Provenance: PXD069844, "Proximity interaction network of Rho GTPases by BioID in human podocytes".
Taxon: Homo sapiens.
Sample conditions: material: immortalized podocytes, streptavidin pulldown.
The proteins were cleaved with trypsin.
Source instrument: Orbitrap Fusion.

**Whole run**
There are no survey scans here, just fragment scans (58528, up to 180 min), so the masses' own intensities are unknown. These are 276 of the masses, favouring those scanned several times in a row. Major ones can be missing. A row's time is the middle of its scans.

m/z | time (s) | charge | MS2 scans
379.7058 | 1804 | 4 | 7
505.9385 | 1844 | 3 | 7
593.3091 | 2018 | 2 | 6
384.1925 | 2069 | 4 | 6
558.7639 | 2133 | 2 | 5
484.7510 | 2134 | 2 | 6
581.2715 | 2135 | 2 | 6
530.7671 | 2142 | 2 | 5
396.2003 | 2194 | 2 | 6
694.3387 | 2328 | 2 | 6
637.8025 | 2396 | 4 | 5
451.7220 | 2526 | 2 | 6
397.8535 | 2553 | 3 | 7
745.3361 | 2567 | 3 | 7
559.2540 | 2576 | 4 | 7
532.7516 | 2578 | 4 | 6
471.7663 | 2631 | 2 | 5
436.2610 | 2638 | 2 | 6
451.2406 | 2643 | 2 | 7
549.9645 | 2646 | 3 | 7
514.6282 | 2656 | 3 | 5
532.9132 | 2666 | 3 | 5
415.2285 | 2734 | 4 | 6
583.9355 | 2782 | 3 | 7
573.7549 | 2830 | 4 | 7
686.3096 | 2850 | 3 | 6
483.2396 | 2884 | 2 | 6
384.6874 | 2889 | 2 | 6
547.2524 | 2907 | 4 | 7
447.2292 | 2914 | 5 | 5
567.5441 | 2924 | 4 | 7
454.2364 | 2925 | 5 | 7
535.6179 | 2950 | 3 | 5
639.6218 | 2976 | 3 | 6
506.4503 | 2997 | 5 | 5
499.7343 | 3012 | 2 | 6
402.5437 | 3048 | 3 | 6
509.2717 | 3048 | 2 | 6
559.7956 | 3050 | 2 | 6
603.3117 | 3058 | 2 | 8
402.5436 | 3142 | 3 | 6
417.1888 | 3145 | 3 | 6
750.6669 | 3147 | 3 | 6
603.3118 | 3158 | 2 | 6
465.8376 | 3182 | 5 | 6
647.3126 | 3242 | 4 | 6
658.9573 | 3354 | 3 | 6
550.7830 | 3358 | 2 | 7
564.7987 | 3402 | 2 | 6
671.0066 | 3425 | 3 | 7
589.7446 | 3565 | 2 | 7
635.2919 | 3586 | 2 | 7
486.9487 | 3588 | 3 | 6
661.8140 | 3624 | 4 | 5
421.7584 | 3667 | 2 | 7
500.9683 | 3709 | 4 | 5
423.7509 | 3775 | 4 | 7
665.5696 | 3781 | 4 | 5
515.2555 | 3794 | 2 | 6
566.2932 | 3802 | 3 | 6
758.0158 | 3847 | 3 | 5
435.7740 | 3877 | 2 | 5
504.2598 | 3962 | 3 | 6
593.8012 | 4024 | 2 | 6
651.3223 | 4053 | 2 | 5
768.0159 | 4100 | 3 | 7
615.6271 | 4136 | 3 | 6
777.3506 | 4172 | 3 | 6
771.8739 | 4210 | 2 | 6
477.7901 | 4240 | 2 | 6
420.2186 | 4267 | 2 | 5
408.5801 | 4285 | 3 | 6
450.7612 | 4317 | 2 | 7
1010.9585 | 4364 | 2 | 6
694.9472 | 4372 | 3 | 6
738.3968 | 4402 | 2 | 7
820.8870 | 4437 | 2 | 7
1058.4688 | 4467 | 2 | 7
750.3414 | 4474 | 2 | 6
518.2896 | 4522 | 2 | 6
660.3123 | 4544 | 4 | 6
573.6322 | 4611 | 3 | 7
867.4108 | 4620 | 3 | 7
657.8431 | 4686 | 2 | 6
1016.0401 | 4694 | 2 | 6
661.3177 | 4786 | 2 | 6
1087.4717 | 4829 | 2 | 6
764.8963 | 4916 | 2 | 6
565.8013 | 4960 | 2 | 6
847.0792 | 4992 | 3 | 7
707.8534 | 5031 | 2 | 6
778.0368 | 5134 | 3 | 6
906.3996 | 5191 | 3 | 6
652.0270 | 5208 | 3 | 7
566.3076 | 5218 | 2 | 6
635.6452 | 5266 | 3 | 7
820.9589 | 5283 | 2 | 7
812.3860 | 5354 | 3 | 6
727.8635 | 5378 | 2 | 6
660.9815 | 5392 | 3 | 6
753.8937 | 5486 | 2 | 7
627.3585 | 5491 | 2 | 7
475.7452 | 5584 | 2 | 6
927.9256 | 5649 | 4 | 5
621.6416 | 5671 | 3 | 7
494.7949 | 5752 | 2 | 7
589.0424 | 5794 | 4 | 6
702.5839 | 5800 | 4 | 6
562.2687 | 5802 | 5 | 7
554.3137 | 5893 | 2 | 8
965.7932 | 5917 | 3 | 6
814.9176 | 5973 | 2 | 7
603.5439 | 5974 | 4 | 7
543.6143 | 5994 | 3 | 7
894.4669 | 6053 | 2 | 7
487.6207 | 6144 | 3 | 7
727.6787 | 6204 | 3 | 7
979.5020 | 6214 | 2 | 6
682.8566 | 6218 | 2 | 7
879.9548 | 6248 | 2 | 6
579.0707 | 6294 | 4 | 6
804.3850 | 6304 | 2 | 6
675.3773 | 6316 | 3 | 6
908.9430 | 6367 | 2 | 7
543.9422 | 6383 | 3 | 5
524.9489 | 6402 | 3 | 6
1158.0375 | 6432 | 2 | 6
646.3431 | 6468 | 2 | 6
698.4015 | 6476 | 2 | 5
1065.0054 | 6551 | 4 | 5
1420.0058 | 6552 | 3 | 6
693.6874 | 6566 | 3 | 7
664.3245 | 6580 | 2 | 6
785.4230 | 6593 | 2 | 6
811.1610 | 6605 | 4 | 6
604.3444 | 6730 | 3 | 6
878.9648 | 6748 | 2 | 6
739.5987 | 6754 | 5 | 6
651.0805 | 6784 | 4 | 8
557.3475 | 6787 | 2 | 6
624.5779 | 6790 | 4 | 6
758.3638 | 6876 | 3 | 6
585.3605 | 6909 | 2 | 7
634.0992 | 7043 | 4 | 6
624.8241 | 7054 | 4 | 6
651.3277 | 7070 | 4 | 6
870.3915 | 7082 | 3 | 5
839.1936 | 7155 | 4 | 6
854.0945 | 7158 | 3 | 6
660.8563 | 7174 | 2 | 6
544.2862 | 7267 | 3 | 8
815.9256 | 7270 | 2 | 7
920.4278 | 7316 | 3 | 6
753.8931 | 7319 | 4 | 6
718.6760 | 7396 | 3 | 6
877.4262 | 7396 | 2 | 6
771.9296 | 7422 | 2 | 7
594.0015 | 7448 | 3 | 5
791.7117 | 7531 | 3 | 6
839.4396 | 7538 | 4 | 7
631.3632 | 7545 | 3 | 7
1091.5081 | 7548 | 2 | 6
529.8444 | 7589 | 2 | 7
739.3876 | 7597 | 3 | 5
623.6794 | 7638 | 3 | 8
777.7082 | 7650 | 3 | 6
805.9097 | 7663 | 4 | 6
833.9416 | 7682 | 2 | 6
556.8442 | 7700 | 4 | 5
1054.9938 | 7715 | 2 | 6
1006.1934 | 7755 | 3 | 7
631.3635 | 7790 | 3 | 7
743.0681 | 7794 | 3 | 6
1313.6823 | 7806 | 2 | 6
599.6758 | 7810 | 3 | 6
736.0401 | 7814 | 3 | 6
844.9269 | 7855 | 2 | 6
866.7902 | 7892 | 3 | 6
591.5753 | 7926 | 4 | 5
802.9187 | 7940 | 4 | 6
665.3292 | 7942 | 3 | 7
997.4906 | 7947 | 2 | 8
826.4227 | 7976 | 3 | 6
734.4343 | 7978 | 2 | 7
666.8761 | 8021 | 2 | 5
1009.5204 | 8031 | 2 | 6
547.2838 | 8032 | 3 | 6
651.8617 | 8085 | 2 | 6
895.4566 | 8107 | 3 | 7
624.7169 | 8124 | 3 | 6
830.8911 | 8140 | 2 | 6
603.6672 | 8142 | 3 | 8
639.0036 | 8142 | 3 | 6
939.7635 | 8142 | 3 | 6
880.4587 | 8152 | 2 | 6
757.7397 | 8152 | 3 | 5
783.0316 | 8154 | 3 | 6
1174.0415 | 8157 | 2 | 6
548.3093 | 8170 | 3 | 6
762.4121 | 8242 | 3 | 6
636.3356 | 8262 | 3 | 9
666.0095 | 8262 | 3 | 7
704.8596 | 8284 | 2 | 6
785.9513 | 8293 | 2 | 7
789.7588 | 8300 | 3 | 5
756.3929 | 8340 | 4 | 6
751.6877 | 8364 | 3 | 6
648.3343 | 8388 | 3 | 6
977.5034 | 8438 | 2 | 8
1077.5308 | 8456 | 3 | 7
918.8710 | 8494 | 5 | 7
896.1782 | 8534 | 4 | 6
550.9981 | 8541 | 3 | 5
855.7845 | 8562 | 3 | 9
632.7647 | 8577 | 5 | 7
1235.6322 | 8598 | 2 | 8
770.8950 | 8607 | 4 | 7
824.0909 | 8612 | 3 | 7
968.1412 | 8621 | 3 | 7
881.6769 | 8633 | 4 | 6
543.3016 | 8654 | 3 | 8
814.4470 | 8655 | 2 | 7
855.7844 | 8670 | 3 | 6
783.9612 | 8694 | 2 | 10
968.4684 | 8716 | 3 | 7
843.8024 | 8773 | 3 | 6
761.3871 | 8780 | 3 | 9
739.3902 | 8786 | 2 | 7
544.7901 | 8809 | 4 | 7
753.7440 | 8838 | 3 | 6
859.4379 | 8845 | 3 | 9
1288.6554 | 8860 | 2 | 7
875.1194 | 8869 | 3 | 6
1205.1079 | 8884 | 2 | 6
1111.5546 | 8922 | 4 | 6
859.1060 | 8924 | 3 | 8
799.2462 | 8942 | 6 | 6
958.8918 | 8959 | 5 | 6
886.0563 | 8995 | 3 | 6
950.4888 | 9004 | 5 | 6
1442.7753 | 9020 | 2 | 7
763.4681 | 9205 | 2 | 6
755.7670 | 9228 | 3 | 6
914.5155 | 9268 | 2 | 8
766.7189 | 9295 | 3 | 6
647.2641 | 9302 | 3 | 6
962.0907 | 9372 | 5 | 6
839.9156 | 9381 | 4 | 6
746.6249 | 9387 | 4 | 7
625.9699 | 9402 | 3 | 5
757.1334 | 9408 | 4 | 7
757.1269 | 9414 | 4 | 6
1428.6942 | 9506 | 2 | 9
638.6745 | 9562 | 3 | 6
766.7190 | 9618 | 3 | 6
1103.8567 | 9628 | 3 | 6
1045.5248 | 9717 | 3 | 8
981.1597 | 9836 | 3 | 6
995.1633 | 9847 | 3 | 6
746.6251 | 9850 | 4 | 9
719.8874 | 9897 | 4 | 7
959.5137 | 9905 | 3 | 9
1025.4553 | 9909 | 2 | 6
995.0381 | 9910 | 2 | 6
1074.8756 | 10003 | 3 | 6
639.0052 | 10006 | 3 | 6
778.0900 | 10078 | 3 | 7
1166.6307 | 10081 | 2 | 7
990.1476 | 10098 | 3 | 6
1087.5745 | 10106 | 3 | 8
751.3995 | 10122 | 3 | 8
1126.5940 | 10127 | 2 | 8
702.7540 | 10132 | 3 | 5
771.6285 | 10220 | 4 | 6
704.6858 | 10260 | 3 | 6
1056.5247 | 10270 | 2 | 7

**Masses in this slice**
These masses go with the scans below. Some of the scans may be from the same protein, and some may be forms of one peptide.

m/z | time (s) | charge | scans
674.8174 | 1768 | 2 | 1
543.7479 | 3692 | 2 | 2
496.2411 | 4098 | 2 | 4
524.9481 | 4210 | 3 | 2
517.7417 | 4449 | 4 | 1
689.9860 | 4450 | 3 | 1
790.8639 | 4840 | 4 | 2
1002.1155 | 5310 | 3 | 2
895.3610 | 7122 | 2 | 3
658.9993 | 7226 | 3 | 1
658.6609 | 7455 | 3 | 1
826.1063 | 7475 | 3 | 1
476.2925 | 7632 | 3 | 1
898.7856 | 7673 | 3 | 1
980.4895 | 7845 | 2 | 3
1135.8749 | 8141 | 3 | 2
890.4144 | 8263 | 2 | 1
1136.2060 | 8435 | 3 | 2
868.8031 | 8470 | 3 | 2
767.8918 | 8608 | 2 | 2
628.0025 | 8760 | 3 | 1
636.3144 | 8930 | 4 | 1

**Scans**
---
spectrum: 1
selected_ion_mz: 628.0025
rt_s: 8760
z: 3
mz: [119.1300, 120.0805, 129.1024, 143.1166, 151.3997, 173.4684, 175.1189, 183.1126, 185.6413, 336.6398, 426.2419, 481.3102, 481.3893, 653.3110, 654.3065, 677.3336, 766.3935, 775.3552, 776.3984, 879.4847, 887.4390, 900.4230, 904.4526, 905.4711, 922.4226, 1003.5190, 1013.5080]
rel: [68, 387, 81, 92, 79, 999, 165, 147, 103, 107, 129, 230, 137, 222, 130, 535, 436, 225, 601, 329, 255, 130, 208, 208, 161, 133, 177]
Annotation: y1+ (175.1189) | y5+ (677.3336) | y6+ (776.3984) | y7+ (904.4526) | y8+ (1003.5190) | b5+ (653.3110) | b6+ (766.3935) | b7+ (879.4847) | y7-NH3+ (887.4390)
Possible peptides:
* ILC[+58.0055]HQLLVQVC[+58.0055]DLLR	high
Protein: FERM domain-containing protein 6 (FRMD6, Q96NE9)

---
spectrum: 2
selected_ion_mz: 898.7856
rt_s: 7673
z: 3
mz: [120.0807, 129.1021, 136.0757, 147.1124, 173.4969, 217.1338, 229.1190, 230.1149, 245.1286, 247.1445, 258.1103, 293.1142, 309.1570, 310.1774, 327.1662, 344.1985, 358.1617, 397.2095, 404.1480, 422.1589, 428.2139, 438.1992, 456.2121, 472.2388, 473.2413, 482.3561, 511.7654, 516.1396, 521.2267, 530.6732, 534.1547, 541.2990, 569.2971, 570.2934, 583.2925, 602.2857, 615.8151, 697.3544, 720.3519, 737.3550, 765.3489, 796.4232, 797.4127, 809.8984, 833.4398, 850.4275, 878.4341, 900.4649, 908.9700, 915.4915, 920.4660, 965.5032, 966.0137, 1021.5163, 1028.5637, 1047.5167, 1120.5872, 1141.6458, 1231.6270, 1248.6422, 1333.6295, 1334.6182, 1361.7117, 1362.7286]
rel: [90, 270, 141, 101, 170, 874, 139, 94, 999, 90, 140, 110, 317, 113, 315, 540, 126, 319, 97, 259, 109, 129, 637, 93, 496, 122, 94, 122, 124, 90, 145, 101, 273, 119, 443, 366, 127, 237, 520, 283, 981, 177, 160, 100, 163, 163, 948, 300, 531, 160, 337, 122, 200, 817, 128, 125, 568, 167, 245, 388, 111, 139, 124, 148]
Annotation: y1+ (147.1124) | y2+ (310.1774) | y3+ (397.2095) | y4+ (583.2925) | y5+ (720.3519) | y6+ (833.4398) | y7+ (920.4660) | y8+ (1021.5163) | y9+ (1120.5872) | y10+ (1248.6422) | y15++ (908.9700) | y16++ (965.5032) | b2+ (245.1286) | b3+ (344.1985) | b4+ (473.2413) | b5+ (602.2857) | b6+ (765.3489) | b7+ (878.4341) | b11+ (1333.6295) | y1-H2O+ (129.1021) | y10-NH3+ (1231.6270) | y10-H2O++ (615.8151) | y15-NH3++ (900.4649) | a2+ (217.1338) | a6+ (737.3550) | internal-VE (229.1190) | internal-TQ (230.1149) | internal-FV (247.1445) | internal-QE (258.1103) | internal-EY (293.1142) | internal-PTQ-H2O (309.1570) | internal-PTQ (327.1662) | internal-VEE (358.1617) | internal-EEY-H2O (404.1480) | internal-EEY (422.1589) | internal-PTQE (456.2121) | internal-TQEI (472.2388) | internal-VEEY (521.2267) | internal-PTQEI (569.2971) | internal-PTQEIQ (697.3544) | imm(F) (120.0807) | imm(Y) (136.0757)
Possible peptides:
* PFVEEYIPTQEIQVTSIHWSYK	high
Protein: Rab-like protein 6 (RABL6, Q3YEC7)

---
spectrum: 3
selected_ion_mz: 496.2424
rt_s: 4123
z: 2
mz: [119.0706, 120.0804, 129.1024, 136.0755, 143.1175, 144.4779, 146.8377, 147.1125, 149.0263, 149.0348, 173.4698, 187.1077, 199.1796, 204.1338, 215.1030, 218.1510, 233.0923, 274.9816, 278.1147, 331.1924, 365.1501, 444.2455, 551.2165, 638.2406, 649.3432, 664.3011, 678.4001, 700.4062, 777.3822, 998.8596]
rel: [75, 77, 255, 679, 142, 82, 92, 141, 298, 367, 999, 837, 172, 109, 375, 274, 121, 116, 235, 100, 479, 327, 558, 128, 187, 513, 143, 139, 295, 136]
Annotation: y1+ (147.1125) | y2+ (204.1338) | y3+ (365.1501) | y5+ (551.2165) | y6+ (664.3011) | y7+ (777.3822) | b2+ (215.1030) | y1-H2O+ (129.1024) | a2+ (187.1077)
Possible peptides:
* DVIIADC[+58.0055]GK	high
Protein: Peptidyl-prolyl cis-trans isomerase B (PPIB, P23284)

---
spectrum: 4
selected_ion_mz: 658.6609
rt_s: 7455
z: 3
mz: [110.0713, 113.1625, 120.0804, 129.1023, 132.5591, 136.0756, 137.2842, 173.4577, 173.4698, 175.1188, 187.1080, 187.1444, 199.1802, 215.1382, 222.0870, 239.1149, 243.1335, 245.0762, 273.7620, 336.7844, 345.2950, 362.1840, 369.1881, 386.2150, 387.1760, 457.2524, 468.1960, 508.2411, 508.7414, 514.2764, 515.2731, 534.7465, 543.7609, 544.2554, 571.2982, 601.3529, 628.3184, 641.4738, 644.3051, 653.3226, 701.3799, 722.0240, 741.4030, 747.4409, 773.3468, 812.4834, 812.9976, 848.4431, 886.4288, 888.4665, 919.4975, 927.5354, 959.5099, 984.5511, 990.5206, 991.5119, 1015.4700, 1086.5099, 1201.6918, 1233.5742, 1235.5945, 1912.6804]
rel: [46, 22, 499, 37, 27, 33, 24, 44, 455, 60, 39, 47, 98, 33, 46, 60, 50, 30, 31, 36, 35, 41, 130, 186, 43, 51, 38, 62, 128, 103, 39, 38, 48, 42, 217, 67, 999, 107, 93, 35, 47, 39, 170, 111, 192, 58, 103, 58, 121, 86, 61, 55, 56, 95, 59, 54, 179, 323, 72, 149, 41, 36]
Annotation: y1+ (175.1188) | y4+ (386.2150) | y5+ (457.2524) | y6+ (514.2764) | y7+ (571.2982) | y8+ (628.3184) | y9+ (741.4030) | y10+ (888.4665) | y11+ (959.5099) | b6+ (644.3051) | b7+ (773.3468) | b7++ (387.1760) | b8+ (886.4288) | b9+ (1015.4700) | b9++ (508.2411) | b10+ (1086.5099) | b10++ (543.7609) | b11+ (1233.5742) | b3-H2O+ (369.1881) | b10-H2O++ (534.7465) | internal-EL-CO (215.1382) | internal-EL (243.1335) | internal-DE (245.0762) | imm(F) (120.0804)
Possible peptides:
* ERTAADELEAFLGGGAPGGR	high
Protein: Rab-like protein 6 (RABL6, Q3YEC7)

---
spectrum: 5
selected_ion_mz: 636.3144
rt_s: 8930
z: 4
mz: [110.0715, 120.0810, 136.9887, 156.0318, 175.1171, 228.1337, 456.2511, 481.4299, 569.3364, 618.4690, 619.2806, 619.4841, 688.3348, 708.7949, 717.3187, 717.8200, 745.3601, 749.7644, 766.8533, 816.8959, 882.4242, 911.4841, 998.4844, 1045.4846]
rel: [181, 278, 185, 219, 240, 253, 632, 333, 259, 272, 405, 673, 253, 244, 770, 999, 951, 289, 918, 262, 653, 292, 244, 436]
Annotation: y1+ (175.1171) | y6+ (688.3348) | y7+ (745.3601) | y8+ (882.4242) | y9+ (1045.4846) | y12++ (717.3187) | y13++ (766.8533) | b4+ (456.2511) | b5+ (569.3364) | b8+ (911.4841) | y12-NH3++ (708.7949) | internal-IN (228.1337) | imm(H) (110.0715) | y12++ iso1 (717.8200)
Possible peptides:
* LDINLLDNVVNC[+58.0055]LYHGEGAQQR	fairly high
Protein: Exportin-1 (XPO1, O14980)

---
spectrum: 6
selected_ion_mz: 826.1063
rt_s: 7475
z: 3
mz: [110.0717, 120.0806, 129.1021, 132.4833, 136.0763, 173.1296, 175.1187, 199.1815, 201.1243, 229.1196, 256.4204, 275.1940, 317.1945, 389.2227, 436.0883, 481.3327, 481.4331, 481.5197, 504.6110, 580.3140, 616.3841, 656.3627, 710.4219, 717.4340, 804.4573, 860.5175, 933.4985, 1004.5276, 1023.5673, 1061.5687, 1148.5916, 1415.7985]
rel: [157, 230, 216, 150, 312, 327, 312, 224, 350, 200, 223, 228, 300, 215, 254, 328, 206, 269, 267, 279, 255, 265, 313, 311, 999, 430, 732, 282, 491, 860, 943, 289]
Annotation: y1+ (175.1187) | y3+ (317.1945) | y6+ (616.3841) | y7+ (717.4340) | y8+ (804.4573) | y9+ (933.4985) | y10+ (1004.5276) | y11+ (1061.5687) | y12+ (1148.5916) | b7+ (710.4219) | b6-NH3+ (580.3140) | a2+ (199.1815) | internal-LS-CO (173.1296) | internal-LS (201.1243) | imm(F) (120.0806)
Possible peptides:
* IIQNGAIFQETLSGAESTSLVAAR	fairly high
Protein: Ephrin type-B receptor 2 (EPHB2, P29323)

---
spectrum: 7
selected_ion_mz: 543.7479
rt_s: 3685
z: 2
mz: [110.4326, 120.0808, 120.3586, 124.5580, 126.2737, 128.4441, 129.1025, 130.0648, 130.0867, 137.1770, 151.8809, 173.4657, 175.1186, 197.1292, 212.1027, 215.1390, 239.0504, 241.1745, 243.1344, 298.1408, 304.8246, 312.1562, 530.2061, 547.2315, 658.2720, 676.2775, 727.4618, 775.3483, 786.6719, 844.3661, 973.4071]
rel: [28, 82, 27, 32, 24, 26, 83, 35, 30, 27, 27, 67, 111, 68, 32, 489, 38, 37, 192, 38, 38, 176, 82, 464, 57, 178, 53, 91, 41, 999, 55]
Annotation: y1+ (175.1186) | y6+ (775.3483) | y7+ (844.3661) | y8+ (973.4071) | b2+ (243.1344) | b3+ (312.1562) | a2+ (215.1390) | internal-PV (197.1292)
Possible peptides:
* LES[-18.0106]DPVC[+58.0055]QR	fairly high
Protein: Rho guanine nucleotide exchange factor 5 (ARHGEF5, Q12774)

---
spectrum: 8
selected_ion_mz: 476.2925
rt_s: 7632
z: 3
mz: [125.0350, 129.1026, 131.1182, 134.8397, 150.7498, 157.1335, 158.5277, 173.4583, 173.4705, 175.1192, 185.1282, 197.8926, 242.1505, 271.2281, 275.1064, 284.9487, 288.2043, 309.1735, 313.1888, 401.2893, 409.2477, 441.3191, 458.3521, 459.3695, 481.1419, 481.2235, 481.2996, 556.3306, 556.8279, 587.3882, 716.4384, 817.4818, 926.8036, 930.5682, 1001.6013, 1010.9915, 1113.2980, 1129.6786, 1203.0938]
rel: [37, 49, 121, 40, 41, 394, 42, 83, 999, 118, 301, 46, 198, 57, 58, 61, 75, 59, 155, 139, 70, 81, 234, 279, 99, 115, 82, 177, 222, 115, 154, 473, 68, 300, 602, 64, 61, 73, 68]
Annotation: y1+ (175.1192) | y2+ (288.2043) | y3+ (401.2893) | y4+ (587.3882) | y5+ (716.4384) | y6+ (817.4818) | y6++ (409.2477) | y7+ (930.5682) | y8+ (1001.6013) | y9+ (1129.6786) | b2+ (185.1282) | y9-H2O++ (556.3306) | y9-NH3++ (556.8279) | a2+ (157.1335) | internal-LQ (242.1505) | internal-ALQ (313.1888)
Possible peptides:
* LALQALTEK[+58.0055]LLR	medium
Protein: Cytoskeleton-associated protein 4 (CKAP4, Q07065), if the peptide is right

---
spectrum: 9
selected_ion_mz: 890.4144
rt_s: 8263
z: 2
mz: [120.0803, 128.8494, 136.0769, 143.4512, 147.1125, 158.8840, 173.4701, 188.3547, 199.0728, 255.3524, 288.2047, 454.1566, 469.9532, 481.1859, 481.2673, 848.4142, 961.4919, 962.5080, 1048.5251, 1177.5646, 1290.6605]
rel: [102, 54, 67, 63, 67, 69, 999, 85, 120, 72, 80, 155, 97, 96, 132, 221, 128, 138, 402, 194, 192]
Annotation: y2+ (288.2047) | y6+ (848.4142) | y7+ (961.4919) | y8+ (1048.5251) | y9+ (1177.5646) | y10+ (1290.6605) | b2-H2O+ (199.0728)
Possible peptides:
* ESEGSLESIC[+58.0055]NWVLR	fairly high
Protein: Isoform 4 of [F-actin]-monooxygenase MICAL2 (MICAL2, O94851-4) (or a close relative)

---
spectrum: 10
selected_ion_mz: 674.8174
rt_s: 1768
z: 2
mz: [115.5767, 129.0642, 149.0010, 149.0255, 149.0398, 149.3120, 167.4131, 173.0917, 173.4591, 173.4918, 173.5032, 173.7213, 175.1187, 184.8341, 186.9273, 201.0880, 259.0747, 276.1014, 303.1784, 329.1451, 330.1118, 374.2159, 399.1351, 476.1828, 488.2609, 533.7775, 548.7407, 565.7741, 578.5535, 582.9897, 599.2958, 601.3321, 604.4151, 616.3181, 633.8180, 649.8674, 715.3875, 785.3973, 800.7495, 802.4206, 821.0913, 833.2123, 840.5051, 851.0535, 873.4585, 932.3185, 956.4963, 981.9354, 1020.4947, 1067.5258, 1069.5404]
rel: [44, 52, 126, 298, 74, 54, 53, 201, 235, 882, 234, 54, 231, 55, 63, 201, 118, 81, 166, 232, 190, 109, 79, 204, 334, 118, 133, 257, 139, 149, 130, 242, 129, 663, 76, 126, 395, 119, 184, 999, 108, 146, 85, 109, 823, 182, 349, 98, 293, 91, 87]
Annotation: y1+ (175.1187) | y2+ (303.1784) | y3+ (374.2159) | y4+ (488.2609) | y5+ (616.3181) | y6+ (715.3875) | y7+ (802.4206) | y8+ (873.4585) | y9+ (1020.4947) | b2+ (201.0880) | b3+ (329.1451) | b4+ (476.1828) | y5-NH3+ (599.2958) | y7-NH3+ (785.3973) | y9-CH4SO+ (956.4963) | y10-H2O++ (565.7741) | a2+ (173.0917) | internal-QM[+15.9949] (276.1014)
Possible peptides:
* AEQM[+15.9949]ASVQNAQR	high
Protein: Tight junction protein 2 (TJP2, Q9UDY2)

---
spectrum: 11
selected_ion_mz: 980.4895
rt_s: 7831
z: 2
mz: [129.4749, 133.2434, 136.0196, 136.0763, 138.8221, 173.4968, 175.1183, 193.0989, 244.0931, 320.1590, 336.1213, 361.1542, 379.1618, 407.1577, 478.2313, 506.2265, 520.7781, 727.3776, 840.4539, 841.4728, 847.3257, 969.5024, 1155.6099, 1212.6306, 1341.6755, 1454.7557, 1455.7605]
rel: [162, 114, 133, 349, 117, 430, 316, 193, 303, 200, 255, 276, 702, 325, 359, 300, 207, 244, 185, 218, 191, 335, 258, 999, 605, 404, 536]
Annotation: y1+ (175.1183) | y5+ (727.3776) | y6+ (840.4539) | y7+ (969.5024) | y8+ (1155.6099) | y9+ (1212.6306) | y10+ (1341.6755) | y11+ (1454.7557) | b3+ (244.0931) | b4+ (407.1577) | b5+ (506.2265) | a4+ (379.1618) | a5+ (478.2313) | internal-GYV (320.1590) | internal-DGY (336.1213) | imm(Y) (136.0763) | y11+ iso1 (1455.7605)
Possible peptides:
* ADGYVLEGK[+58.0055]ELEFYLR	medium
Protein: Small ribosomal subunit protein eS8 (RPS8, P62241), if the peptide is right

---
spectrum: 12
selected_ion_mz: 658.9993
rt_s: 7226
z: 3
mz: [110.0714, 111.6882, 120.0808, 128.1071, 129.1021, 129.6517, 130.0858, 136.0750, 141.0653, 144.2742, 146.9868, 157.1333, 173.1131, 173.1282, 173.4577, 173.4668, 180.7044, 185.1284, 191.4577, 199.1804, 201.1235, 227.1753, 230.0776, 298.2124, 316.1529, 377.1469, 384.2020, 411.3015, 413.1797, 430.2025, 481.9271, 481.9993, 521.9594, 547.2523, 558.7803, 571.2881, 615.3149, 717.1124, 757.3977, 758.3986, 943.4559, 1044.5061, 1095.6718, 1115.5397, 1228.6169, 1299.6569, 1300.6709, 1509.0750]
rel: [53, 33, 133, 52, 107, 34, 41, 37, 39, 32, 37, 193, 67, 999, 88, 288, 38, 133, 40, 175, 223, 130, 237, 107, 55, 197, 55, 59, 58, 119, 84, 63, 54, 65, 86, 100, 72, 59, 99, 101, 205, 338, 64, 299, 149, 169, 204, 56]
Annotation: y5+ (571.2881) | y6+ (757.3977) | y8+ (943.4559) | y9+ (1044.5061) | y10+ (1115.5397) | y11+ (1228.6169) | y12+ (1299.6569) | b2+ (201.1235) | b3+ (316.1529) | y1-H2O+ (129.1021) | y1-NH3+ (130.0858) | a2+ (173.1282) | internal-AL-CO (157.1333) | internal-AL (185.1284) | internal-DN (230.0776) | internal-DNF (377.1469) | imm(F) (120.0808) | imm(Y) (136.0750) | y12+ iso1 (1300.6709)
Possible peptides:
* TVDNFVALATGEK[+58.0055]GFGYK	medium
Protein: Peptidyl-prolyl cis-trans isomerase B (PPIB, P23284), if the peptide is right

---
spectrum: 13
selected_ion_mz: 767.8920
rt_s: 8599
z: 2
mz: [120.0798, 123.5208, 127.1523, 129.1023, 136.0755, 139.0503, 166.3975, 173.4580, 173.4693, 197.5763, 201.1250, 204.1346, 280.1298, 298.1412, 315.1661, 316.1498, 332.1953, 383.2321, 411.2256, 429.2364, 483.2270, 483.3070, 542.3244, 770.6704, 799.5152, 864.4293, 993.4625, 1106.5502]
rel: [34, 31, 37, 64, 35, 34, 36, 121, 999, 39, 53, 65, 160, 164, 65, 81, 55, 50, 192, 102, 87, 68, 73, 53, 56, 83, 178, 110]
Annotation: y2+ (204.1346) | y3+ (332.1953) | y7+ (864.4293) | y8+ (993.4625) | y9+ (1106.5502) | b2+ (201.1250) | b3+ (316.1498) | b4+ (429.2364) | b5+ (542.3244) | y1-H2O+ (129.1023) | y3-NH3+ (315.1661) | b3-H2O+ (298.1412) | b4-H2O+ (411.2256) | imm(F) (120.0798)
Possible peptides:
* ISS[+27.9949]LLEEQFQQGK	low
* [+27.9949]-ISSLLEEQFQQGK	very low
Positional isomers that this scan does not fully resolve.
Protein: Small ribosomal subunit protein eS8 (RPS8, P62241)

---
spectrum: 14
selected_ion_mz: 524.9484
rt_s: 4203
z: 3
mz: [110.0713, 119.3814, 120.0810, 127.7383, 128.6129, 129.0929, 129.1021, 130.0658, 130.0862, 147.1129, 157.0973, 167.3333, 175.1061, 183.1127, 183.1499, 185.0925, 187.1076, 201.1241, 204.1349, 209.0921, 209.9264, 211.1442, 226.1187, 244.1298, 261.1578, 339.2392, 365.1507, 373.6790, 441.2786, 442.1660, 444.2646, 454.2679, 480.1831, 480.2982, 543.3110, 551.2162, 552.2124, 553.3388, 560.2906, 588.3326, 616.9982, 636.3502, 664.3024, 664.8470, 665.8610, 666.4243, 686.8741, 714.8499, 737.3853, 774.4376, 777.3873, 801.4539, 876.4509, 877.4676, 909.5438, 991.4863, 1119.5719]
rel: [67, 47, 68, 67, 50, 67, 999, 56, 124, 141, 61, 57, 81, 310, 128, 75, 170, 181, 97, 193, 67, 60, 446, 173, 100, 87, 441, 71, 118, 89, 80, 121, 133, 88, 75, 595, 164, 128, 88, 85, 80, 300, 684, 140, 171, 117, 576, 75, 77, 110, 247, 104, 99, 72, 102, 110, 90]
Relative to scan 3, this peptide measures about 581.35 Da heavier. Shared peaks include scan 3's y1+, y2+, y3+, y5+, y6+ and y7+.
Annotation: y1+ (147.1129) | y2+ (204.1349) | y3+ (365.1507) | y4+ (480.1831) | y5+ (551.2162) | y6+ (664.3024) | y7+ (777.3873) | y8+ (876.4509) | y9+ (991.4863) | y10+ (1119.5719) | y10++ (560.2906) | b2+ (244.1298) | b4+ (454.2679) | b8+ (909.5438) | y1-H2O+ (129.1021) | y1-NH3+ (130.0862) | y2-NH3+ (187.1076) | b2-H2O+ (226.1187) | internal-PL-CO (183.1499) | internal-PL (211.1442) | internal-KPL (339.2392) | internal-PLKDV (553.3388) | internal-PLKDVI (666.4243)
Possible peptides:
* DKPLKDVIIADC[+58.0055]GK	high
Protein: Peptidyl-prolyl cis-trans isomerase B (PPIB, P23284)

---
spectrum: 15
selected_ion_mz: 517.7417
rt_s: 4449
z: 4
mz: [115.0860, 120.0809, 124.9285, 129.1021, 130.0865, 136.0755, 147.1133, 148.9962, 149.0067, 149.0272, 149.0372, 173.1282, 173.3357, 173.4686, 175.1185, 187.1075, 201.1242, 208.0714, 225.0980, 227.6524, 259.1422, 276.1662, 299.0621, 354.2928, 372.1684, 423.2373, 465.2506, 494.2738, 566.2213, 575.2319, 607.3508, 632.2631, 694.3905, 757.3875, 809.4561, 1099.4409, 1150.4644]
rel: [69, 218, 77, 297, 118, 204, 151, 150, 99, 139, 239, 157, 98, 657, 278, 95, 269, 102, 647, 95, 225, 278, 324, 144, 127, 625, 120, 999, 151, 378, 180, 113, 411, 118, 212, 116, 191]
Annotation: y1+ (175.1185) | y2+ (276.1662) | y3+ (423.2373) | y4+ (494.2738) | y5+ (607.3508) | y6+ (694.3905) | b2+ (225.0980) | b3+ (372.1684) | b9++ (575.2319) | y2-NH3+ (259.1422) | b9-H2O++ (566.2213) | internal-SL-CO (173.1282) | internal-SL (201.1242) | imm(F) (120.0809)
Possible peptides:
* SHFEC[+58.0055]EKETPQSLAFTR	high
Protein: Tight junction protein 2 (TJP2, Q9UDY2)

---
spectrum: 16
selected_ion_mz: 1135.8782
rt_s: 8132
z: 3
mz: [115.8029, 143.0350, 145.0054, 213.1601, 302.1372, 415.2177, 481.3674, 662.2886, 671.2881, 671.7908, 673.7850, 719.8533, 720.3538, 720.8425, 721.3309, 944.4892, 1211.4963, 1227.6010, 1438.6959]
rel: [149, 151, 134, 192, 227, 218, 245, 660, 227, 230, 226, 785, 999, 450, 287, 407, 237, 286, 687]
Annotation: y8+ (944.4892) | y11+ (1227.6010) | y14+ (1438.6959) | y14++ (719.8533) | b12++ (671.2881) | b12-H2O++ (662.2886) | internal-IV (213.1601) | internal-SDV (302.1372) | internal-VISD (415.2177) | b12++ iso1 (671.7908) | y14++ iso1 (720.3538)
Possible peptides:
* DNPHFENGETSIVISDVLPGGPADGLLQENDR	low
Protein: Tight junction protein 2 (TJP2, Q9UDY2), if the peptide is right

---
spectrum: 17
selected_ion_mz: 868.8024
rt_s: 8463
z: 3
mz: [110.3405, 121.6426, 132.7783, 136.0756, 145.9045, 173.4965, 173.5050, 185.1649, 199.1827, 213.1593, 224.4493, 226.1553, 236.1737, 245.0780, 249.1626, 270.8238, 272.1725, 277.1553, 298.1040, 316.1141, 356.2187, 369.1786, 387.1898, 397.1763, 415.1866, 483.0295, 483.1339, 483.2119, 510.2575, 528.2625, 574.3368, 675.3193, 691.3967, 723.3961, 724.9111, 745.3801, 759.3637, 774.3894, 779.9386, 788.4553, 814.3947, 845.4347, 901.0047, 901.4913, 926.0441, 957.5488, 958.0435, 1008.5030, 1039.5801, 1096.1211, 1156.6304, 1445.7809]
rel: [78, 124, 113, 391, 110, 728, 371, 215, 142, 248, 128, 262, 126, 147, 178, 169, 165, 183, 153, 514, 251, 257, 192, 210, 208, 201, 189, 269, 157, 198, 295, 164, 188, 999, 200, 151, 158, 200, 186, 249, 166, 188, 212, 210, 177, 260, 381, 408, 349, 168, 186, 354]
Annotation: y5+ (574.3368) | y7+ (788.4553) | y13+ (1445.7809) | y13++ (723.3961) | y14++ (779.9386) | y16++ (901.0047) | y17++ (957.5488) | b2+ (245.0780) | b3+ (316.1141) | b4+ (415.1866) | b5+ (528.2625) | y11-CH4SO+ (1156.6304) | y13-CH4SO++ (691.3967) | b3-H2O+ (298.1040) | b4-H2O+ (397.1763) | b5-H2O+ (510.2575) | a4+ (387.1898) | internal-LLE (356.2187) | imm(Y) (136.0756) | y17++ iso1 (958.0435)
Possible peptides:
* EDAVLYLLEIPKGEM[+15.9949]VTILAQSR	fairly high
Protein: Tight junction protein 2 (TJP2, Q9UDY2)

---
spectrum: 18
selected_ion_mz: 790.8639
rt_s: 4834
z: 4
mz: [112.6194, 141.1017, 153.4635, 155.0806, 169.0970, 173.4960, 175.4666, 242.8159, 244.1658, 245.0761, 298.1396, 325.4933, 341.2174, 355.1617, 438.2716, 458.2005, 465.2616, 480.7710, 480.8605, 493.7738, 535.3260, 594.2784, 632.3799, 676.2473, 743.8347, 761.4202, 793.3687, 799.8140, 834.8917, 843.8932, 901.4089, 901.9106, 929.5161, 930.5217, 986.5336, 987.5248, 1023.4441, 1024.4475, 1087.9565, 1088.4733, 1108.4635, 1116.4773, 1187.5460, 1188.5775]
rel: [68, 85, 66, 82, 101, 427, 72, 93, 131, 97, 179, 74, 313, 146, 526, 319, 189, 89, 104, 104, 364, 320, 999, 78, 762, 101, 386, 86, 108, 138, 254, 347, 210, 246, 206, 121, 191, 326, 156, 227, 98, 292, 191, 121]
Annotation: y2+ (244.1658) | y3+ (341.2174) | y4+ (438.2716) | y5+ (535.3260) | y6+ (632.3799) | y7+ (761.4202) | y9+ (929.5161) | y9++ (465.2616) | y10+ (986.5336) | y10++ (493.7738) | b4+ (458.2005) | b10+ (1187.5460) | b10++ (594.2784) | b13++ (743.8347) | b14++ (793.3687) | b15++ (843.8932) | b16++ (901.4089) | b18++ (1023.4441) | b19++ (1087.9565) | b20++ (1116.4773) | b15-H2O++ (834.8917) | internal-PA-CO (141.1017) | internal-GP (155.0806) | internal-PA (169.0970) | internal-DE (245.0761) | internal-PAE (298.1396) | internal-EGPA (355.1617) | b16++ iso1 (901.9106) | y9+ iso1 (930.5217)
Possible peptides:
* RADDFPVRDDPSDVTDEDEGPAEPPPPPK	high
Protein: Rab-like protein 6 (RABL6, Q3YEC7)

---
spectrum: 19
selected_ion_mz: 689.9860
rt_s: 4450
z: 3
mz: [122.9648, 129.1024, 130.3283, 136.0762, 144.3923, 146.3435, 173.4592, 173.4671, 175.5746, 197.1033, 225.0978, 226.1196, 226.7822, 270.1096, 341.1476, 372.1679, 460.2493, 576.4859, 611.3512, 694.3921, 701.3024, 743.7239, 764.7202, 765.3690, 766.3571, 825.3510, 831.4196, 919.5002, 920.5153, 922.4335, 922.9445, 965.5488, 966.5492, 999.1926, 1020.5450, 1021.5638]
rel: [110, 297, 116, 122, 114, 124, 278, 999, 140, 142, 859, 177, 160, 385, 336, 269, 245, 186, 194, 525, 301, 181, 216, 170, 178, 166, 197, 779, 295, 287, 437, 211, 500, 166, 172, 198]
The same neutral mass as scan 15, at another charge and at about the same time. Recurring here: scan 15's b2+, b3+ and y6+.
Annotation: y6+ (694.3921) | y8+ (919.5002) | y8++ (460.2493) | y9+ (1020.5450) | y15++ (922.4335) | b2+ (225.0978) | b3+ (372.1679) | a2+ (197.1033)
Possible peptides:
* SHFEC[+58.0055]EKETPQSLAFTR	fairly high
Protein: Tight junction protein 2 (TJP2, Q9UDY2)

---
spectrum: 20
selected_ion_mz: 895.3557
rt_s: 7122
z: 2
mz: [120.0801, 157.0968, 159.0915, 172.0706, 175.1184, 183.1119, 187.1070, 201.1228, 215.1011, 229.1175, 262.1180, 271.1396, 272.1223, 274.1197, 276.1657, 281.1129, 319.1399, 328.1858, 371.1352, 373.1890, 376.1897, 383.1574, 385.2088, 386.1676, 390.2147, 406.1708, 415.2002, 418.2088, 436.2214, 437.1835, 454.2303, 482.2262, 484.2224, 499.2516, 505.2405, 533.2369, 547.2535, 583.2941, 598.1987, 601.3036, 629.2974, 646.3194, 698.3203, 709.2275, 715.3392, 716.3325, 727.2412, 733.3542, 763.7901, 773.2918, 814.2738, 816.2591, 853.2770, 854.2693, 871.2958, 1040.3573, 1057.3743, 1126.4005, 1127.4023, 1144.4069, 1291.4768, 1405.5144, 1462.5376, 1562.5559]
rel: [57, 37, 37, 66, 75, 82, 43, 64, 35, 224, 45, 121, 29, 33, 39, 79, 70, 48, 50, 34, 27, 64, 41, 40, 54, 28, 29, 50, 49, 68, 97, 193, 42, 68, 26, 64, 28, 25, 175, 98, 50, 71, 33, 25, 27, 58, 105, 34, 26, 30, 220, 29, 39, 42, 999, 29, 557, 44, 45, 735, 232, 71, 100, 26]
Annotation: y1+ (175.1184) | y2+ (276.1657) | y3+ (437.1835) | y4+ (598.1987) | y5+ (727.2412) | y6+ (814.2738) | y7+ (871.2958) | y8+ (1057.3743) | y9+ (1144.4069) | y10+ (1291.4768) | y11+ (1405.5144) | y12+ (1462.5376) | b2+ (229.1175) | b3+ (328.1858) | b4+ (385.2088) | b5+ (499.2516) | b6+ (646.3194) | b7+ (733.3542) | y5-H2O+ (709.2275) | y7-H2O+ (853.2770) | y7-NH3+ (854.2693) | y8-NH3+ (1040.3573) | y9-H2O+ (1126.4005) | b5-NH3+ (482.2262) | b6-NH3+ (629.2974) | b7-H2O+ (715.3392) | b7-NH3+ (716.3325) | a2+ (201.1228) | internal-VG (157.0968) | internal-GN (172.0706) | internal-DV-CO (187.1070) | internal-DV (215.1011) | internal-NF (262.1180) | internal-VGN (271.1396) | internal-DVG (272.1223) | internal-SW (274.1197) | internal-GNF (319.1399) | internal-DVGN (386.1676) | internal-GNFS (406.1708) | internal-VGNF (418.2088) | imm(F) (120.0801) | imm(W) (159.0915) | y9-H2O+ iso1 (1127.4023)
Possible peptides:
* LDVGNFSWGSEC[+58.0055]C[+58.0055]TR	fairly high
Protein: Small ribosomal subunit protein eS8 (RPS8, P62241)

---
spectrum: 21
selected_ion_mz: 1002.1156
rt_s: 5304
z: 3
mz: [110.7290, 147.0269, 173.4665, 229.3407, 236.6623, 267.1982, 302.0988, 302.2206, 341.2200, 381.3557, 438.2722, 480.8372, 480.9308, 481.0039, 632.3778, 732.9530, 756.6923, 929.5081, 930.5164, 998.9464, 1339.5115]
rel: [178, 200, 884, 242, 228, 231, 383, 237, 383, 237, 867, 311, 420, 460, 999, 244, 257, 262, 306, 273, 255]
Relative to scan 18, this peptide measures about 156.10 Da lighter. Shared peaks include that scan's y3+, y4+, y6+ and y9+. Shifted by that mass: scan 18's b4+ to 302.0988 (b3+ here).
Annotation: y3+ (341.2200) | y4+ (438.2722) | y6+ (632.3778) | y9+ (929.5081) | b3+ (302.0988) | y9+ iso1 (930.5164)
Possible peptides:
* ADDFPVRDDPSDVTDEDEGPAEPPPPPK	low
Protein: Rab-like protein 6 (RABL6, Q3YEC7), if the peptide is right

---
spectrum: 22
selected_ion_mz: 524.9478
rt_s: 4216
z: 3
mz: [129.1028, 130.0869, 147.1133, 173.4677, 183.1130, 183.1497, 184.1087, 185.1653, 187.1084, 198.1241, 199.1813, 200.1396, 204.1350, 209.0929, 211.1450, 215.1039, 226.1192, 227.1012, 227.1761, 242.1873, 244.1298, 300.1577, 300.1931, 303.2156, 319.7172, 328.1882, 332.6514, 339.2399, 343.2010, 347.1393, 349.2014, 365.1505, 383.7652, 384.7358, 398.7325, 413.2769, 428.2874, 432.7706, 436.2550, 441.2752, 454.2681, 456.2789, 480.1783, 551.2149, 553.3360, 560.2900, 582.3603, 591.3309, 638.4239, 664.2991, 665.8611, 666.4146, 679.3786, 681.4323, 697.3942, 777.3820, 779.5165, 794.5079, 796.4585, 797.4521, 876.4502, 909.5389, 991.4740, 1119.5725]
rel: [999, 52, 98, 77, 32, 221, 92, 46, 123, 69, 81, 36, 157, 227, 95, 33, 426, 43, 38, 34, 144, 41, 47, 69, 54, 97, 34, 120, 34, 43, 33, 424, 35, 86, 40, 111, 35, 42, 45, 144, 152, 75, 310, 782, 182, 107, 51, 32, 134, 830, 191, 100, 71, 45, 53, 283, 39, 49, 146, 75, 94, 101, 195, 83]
Same precursor as scan 14 and at about the same time. Recurring here: scan 14's y4+, y5+, y6+, y7+, y8+, y9+, y10+ and y10++.
Annotation: y1+ (147.1133) | y2+ (204.1350) | y3+ (365.1505) | y4+ (480.1783) | y5+ (551.2149) | y6+ (664.2991) | y6++ (332.6514) | y7+ (777.3820) | y8+ (876.4502) | y9+ (991.4740) | y10+ (1119.5725) | y10++ (560.2900) | b2+ (244.1298) | b4+ (454.2681) | b5+ (582.3603) | b6+ (697.3942) | b6++ (349.2014) | b7+ (796.4585) | b7++ (398.7325) | b8+ (909.5389) | y1-H2O+ (129.1028) | y1-NH3+ (130.0869) | y2-NH3+ (187.1084) | y3-H2O+ (347.1393) | b2-H2O+ (226.1192) | b2-NH3+ (227.1012) | b4-H2O+ (436.2550) | b6-H2O+ (679.3786) | internal-PL-CO (183.1497) | internal-II-CO (199.1813) | internal-PL (211.1450) | internal-DV (215.1039) | internal-II (227.1761) | internal-LK (242.1873) | internal-IAD (300.1577) | internal-DVI (328.1882) | internal-KPL (339.2399) | internal-KDV (343.2010) | internal-DVII (441.2752) | internal-PLKDV (553.3360)
Possible peptides:
* DKPLKDVIIADC[+58.0055]GK	high
Protein: Peptidyl-prolyl cis-trans isomerase B (PPIB, P23284)

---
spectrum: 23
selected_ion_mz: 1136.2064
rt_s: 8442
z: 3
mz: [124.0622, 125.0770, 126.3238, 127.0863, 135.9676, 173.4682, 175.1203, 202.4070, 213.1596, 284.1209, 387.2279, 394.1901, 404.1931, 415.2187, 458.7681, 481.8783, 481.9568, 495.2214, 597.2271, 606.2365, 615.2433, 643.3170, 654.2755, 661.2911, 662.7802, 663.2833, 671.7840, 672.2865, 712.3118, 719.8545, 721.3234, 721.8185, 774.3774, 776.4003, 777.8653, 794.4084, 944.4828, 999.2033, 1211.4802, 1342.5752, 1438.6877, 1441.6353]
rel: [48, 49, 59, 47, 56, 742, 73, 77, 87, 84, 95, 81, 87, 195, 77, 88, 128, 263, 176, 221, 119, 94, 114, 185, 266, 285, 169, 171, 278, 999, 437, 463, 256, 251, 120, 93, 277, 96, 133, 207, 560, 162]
Annotation: y1+ (175.1203) | y3+ (404.1931) | y5+ (661.2911) | y6+ (774.3774) | y8+ (944.4828) | y14+ (1438.6877) | y14++ (719.8545) | y15++ (776.4003) | b11++ (615.2433) | b12+ (1342.5752) | b12++ (671.7840) | b13+ (1441.6353) | b13++ (721.3234) | b14++ (777.8653) | b11-H2O+ (1211.4802) | b11-H2O++ (606.2365) | b12-H2O++ (662.7802) | b12-NH3++ (663.2833) | b13-H2O++ (712.3118) | internal-IV (213.1596) | internal-VISD (415.2187) | internal-PGGPAD (495.2214) | b12++ iso1 (672.2865) | b13++ iso1 (721.8185)
Possible peptides:
* DNPHFEN[+0.9840]GETSIVISDVLPGGPADGLLQENDR	medium
* DN[+0.9840]PHFENGETSIVISDVLPGGPADGLLQENDR	very low
Positional isomers that this scan does not fully resolve.
Protein: Tight junction protein 2 (TJP2, Q9UDY2)

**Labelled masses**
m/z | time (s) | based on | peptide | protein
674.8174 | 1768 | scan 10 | AEQM[+15.9949]ASVQNAQR | TJP2
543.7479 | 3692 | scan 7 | LES[-18.0106]DPVC[+58.0055]QR | ARHGEF5
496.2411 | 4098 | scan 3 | DVIIADC[+58.0055]GK | PPIB
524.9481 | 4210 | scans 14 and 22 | DKPLKDVIIADC[+58.0055]GK | PPIB
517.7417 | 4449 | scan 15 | SHFEC[+58.0055]EKETPQSLAFTR | TJP2
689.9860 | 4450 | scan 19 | SHFEC[+58.0055]EKETPQSLAFTR | TJP2
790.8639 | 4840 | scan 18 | RADDFPVRDDPSDVTDEDEGPAEPPPPPK | RABL6
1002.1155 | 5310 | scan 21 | ADDFPVRDDPSDVTDEDEGPAEPPPPPK (uncertain) | RABL6, if the peptide is right
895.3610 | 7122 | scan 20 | LDVGNFSWGSEC[+58.0055]C[+58.0055]TR | RPS8
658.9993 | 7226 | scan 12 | TVDNFVALATGEK[+58.0055]GFGYK (uncertain) | PPIB, if the peptide is right
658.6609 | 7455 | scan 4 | ERTAADELEAFLGGGAPGGR | RABL6
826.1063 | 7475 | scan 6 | IIQNGAIFQETLSGAESTSLVAAR | EPHB2
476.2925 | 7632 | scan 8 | LALQALTEK[+58.0055]LLR (uncertain) | CKAP4, if the peptide is right
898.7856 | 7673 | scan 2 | PFVEEYIPTQEIQVTSIHWSYK | RABL6
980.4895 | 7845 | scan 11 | ADGYVLEGK[+58.0055]ELEFYLR (uncertain) | RPS8, if the peptide is right
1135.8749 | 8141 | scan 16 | DNPHFENGETSIVISDVLPGGPADGLLQENDR (uncertain) | TJP2, if the peptide is right
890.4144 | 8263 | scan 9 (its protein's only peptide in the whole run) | ESEGSLESIC[+58.0055]NWVLR | MICAL2 (or a close relative) (rests on one peptide)
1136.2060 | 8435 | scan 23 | DNPHFEN[+0.9840]GETSIVISDVLPGGPADGLLQENDR (site uncertain) | TJP2
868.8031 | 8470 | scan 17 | EDAVLYLLEIPKGEM[+15.9949]VTILAQSR | TJP2
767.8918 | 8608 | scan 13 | ISS[+27.9949]LLEEQFQQGK (site uncertain) | RPS8
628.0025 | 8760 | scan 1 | ILC[+58.0055]HQLLVQVC[+58.0055]DLLR | FRMD6
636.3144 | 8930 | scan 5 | LDINLLDNVVNC[+58.0055]LYHGEGAQQR | XPO1

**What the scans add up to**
- Scans 2, 4 and 18: 3 peptides of Rab-like protein 6 (RABL6, Q3YEC7). These scans cover residues 67-88, 585-613 and 700-719 of its 729 residues. Scan 21 may belong here too.
- Scans 3, 14 and 22: 2 peptides of Peptidyl-prolyl cis-trans isomerase B (PPIB, P23284). These scans cover residues 191-204 of its 216 residues. Scan 12 may belong here too.
- Scans 10, 15, 17, 19 and 23: 4 peptides of Tight junction protein 2 (TJP2, Q9UDY2). These scans cover residues 53-84, 569-591, 611-627 and 665-676 of its 1190 residues. Scan 16 may belong here too.
- Scans 13 and 20: 2 peptides of Small ribosomal subunit protein eS8 (RPS8, P62241). These scans cover residues 60-74 and 158-170 of its 208 residues. Scan 11 may belong here too.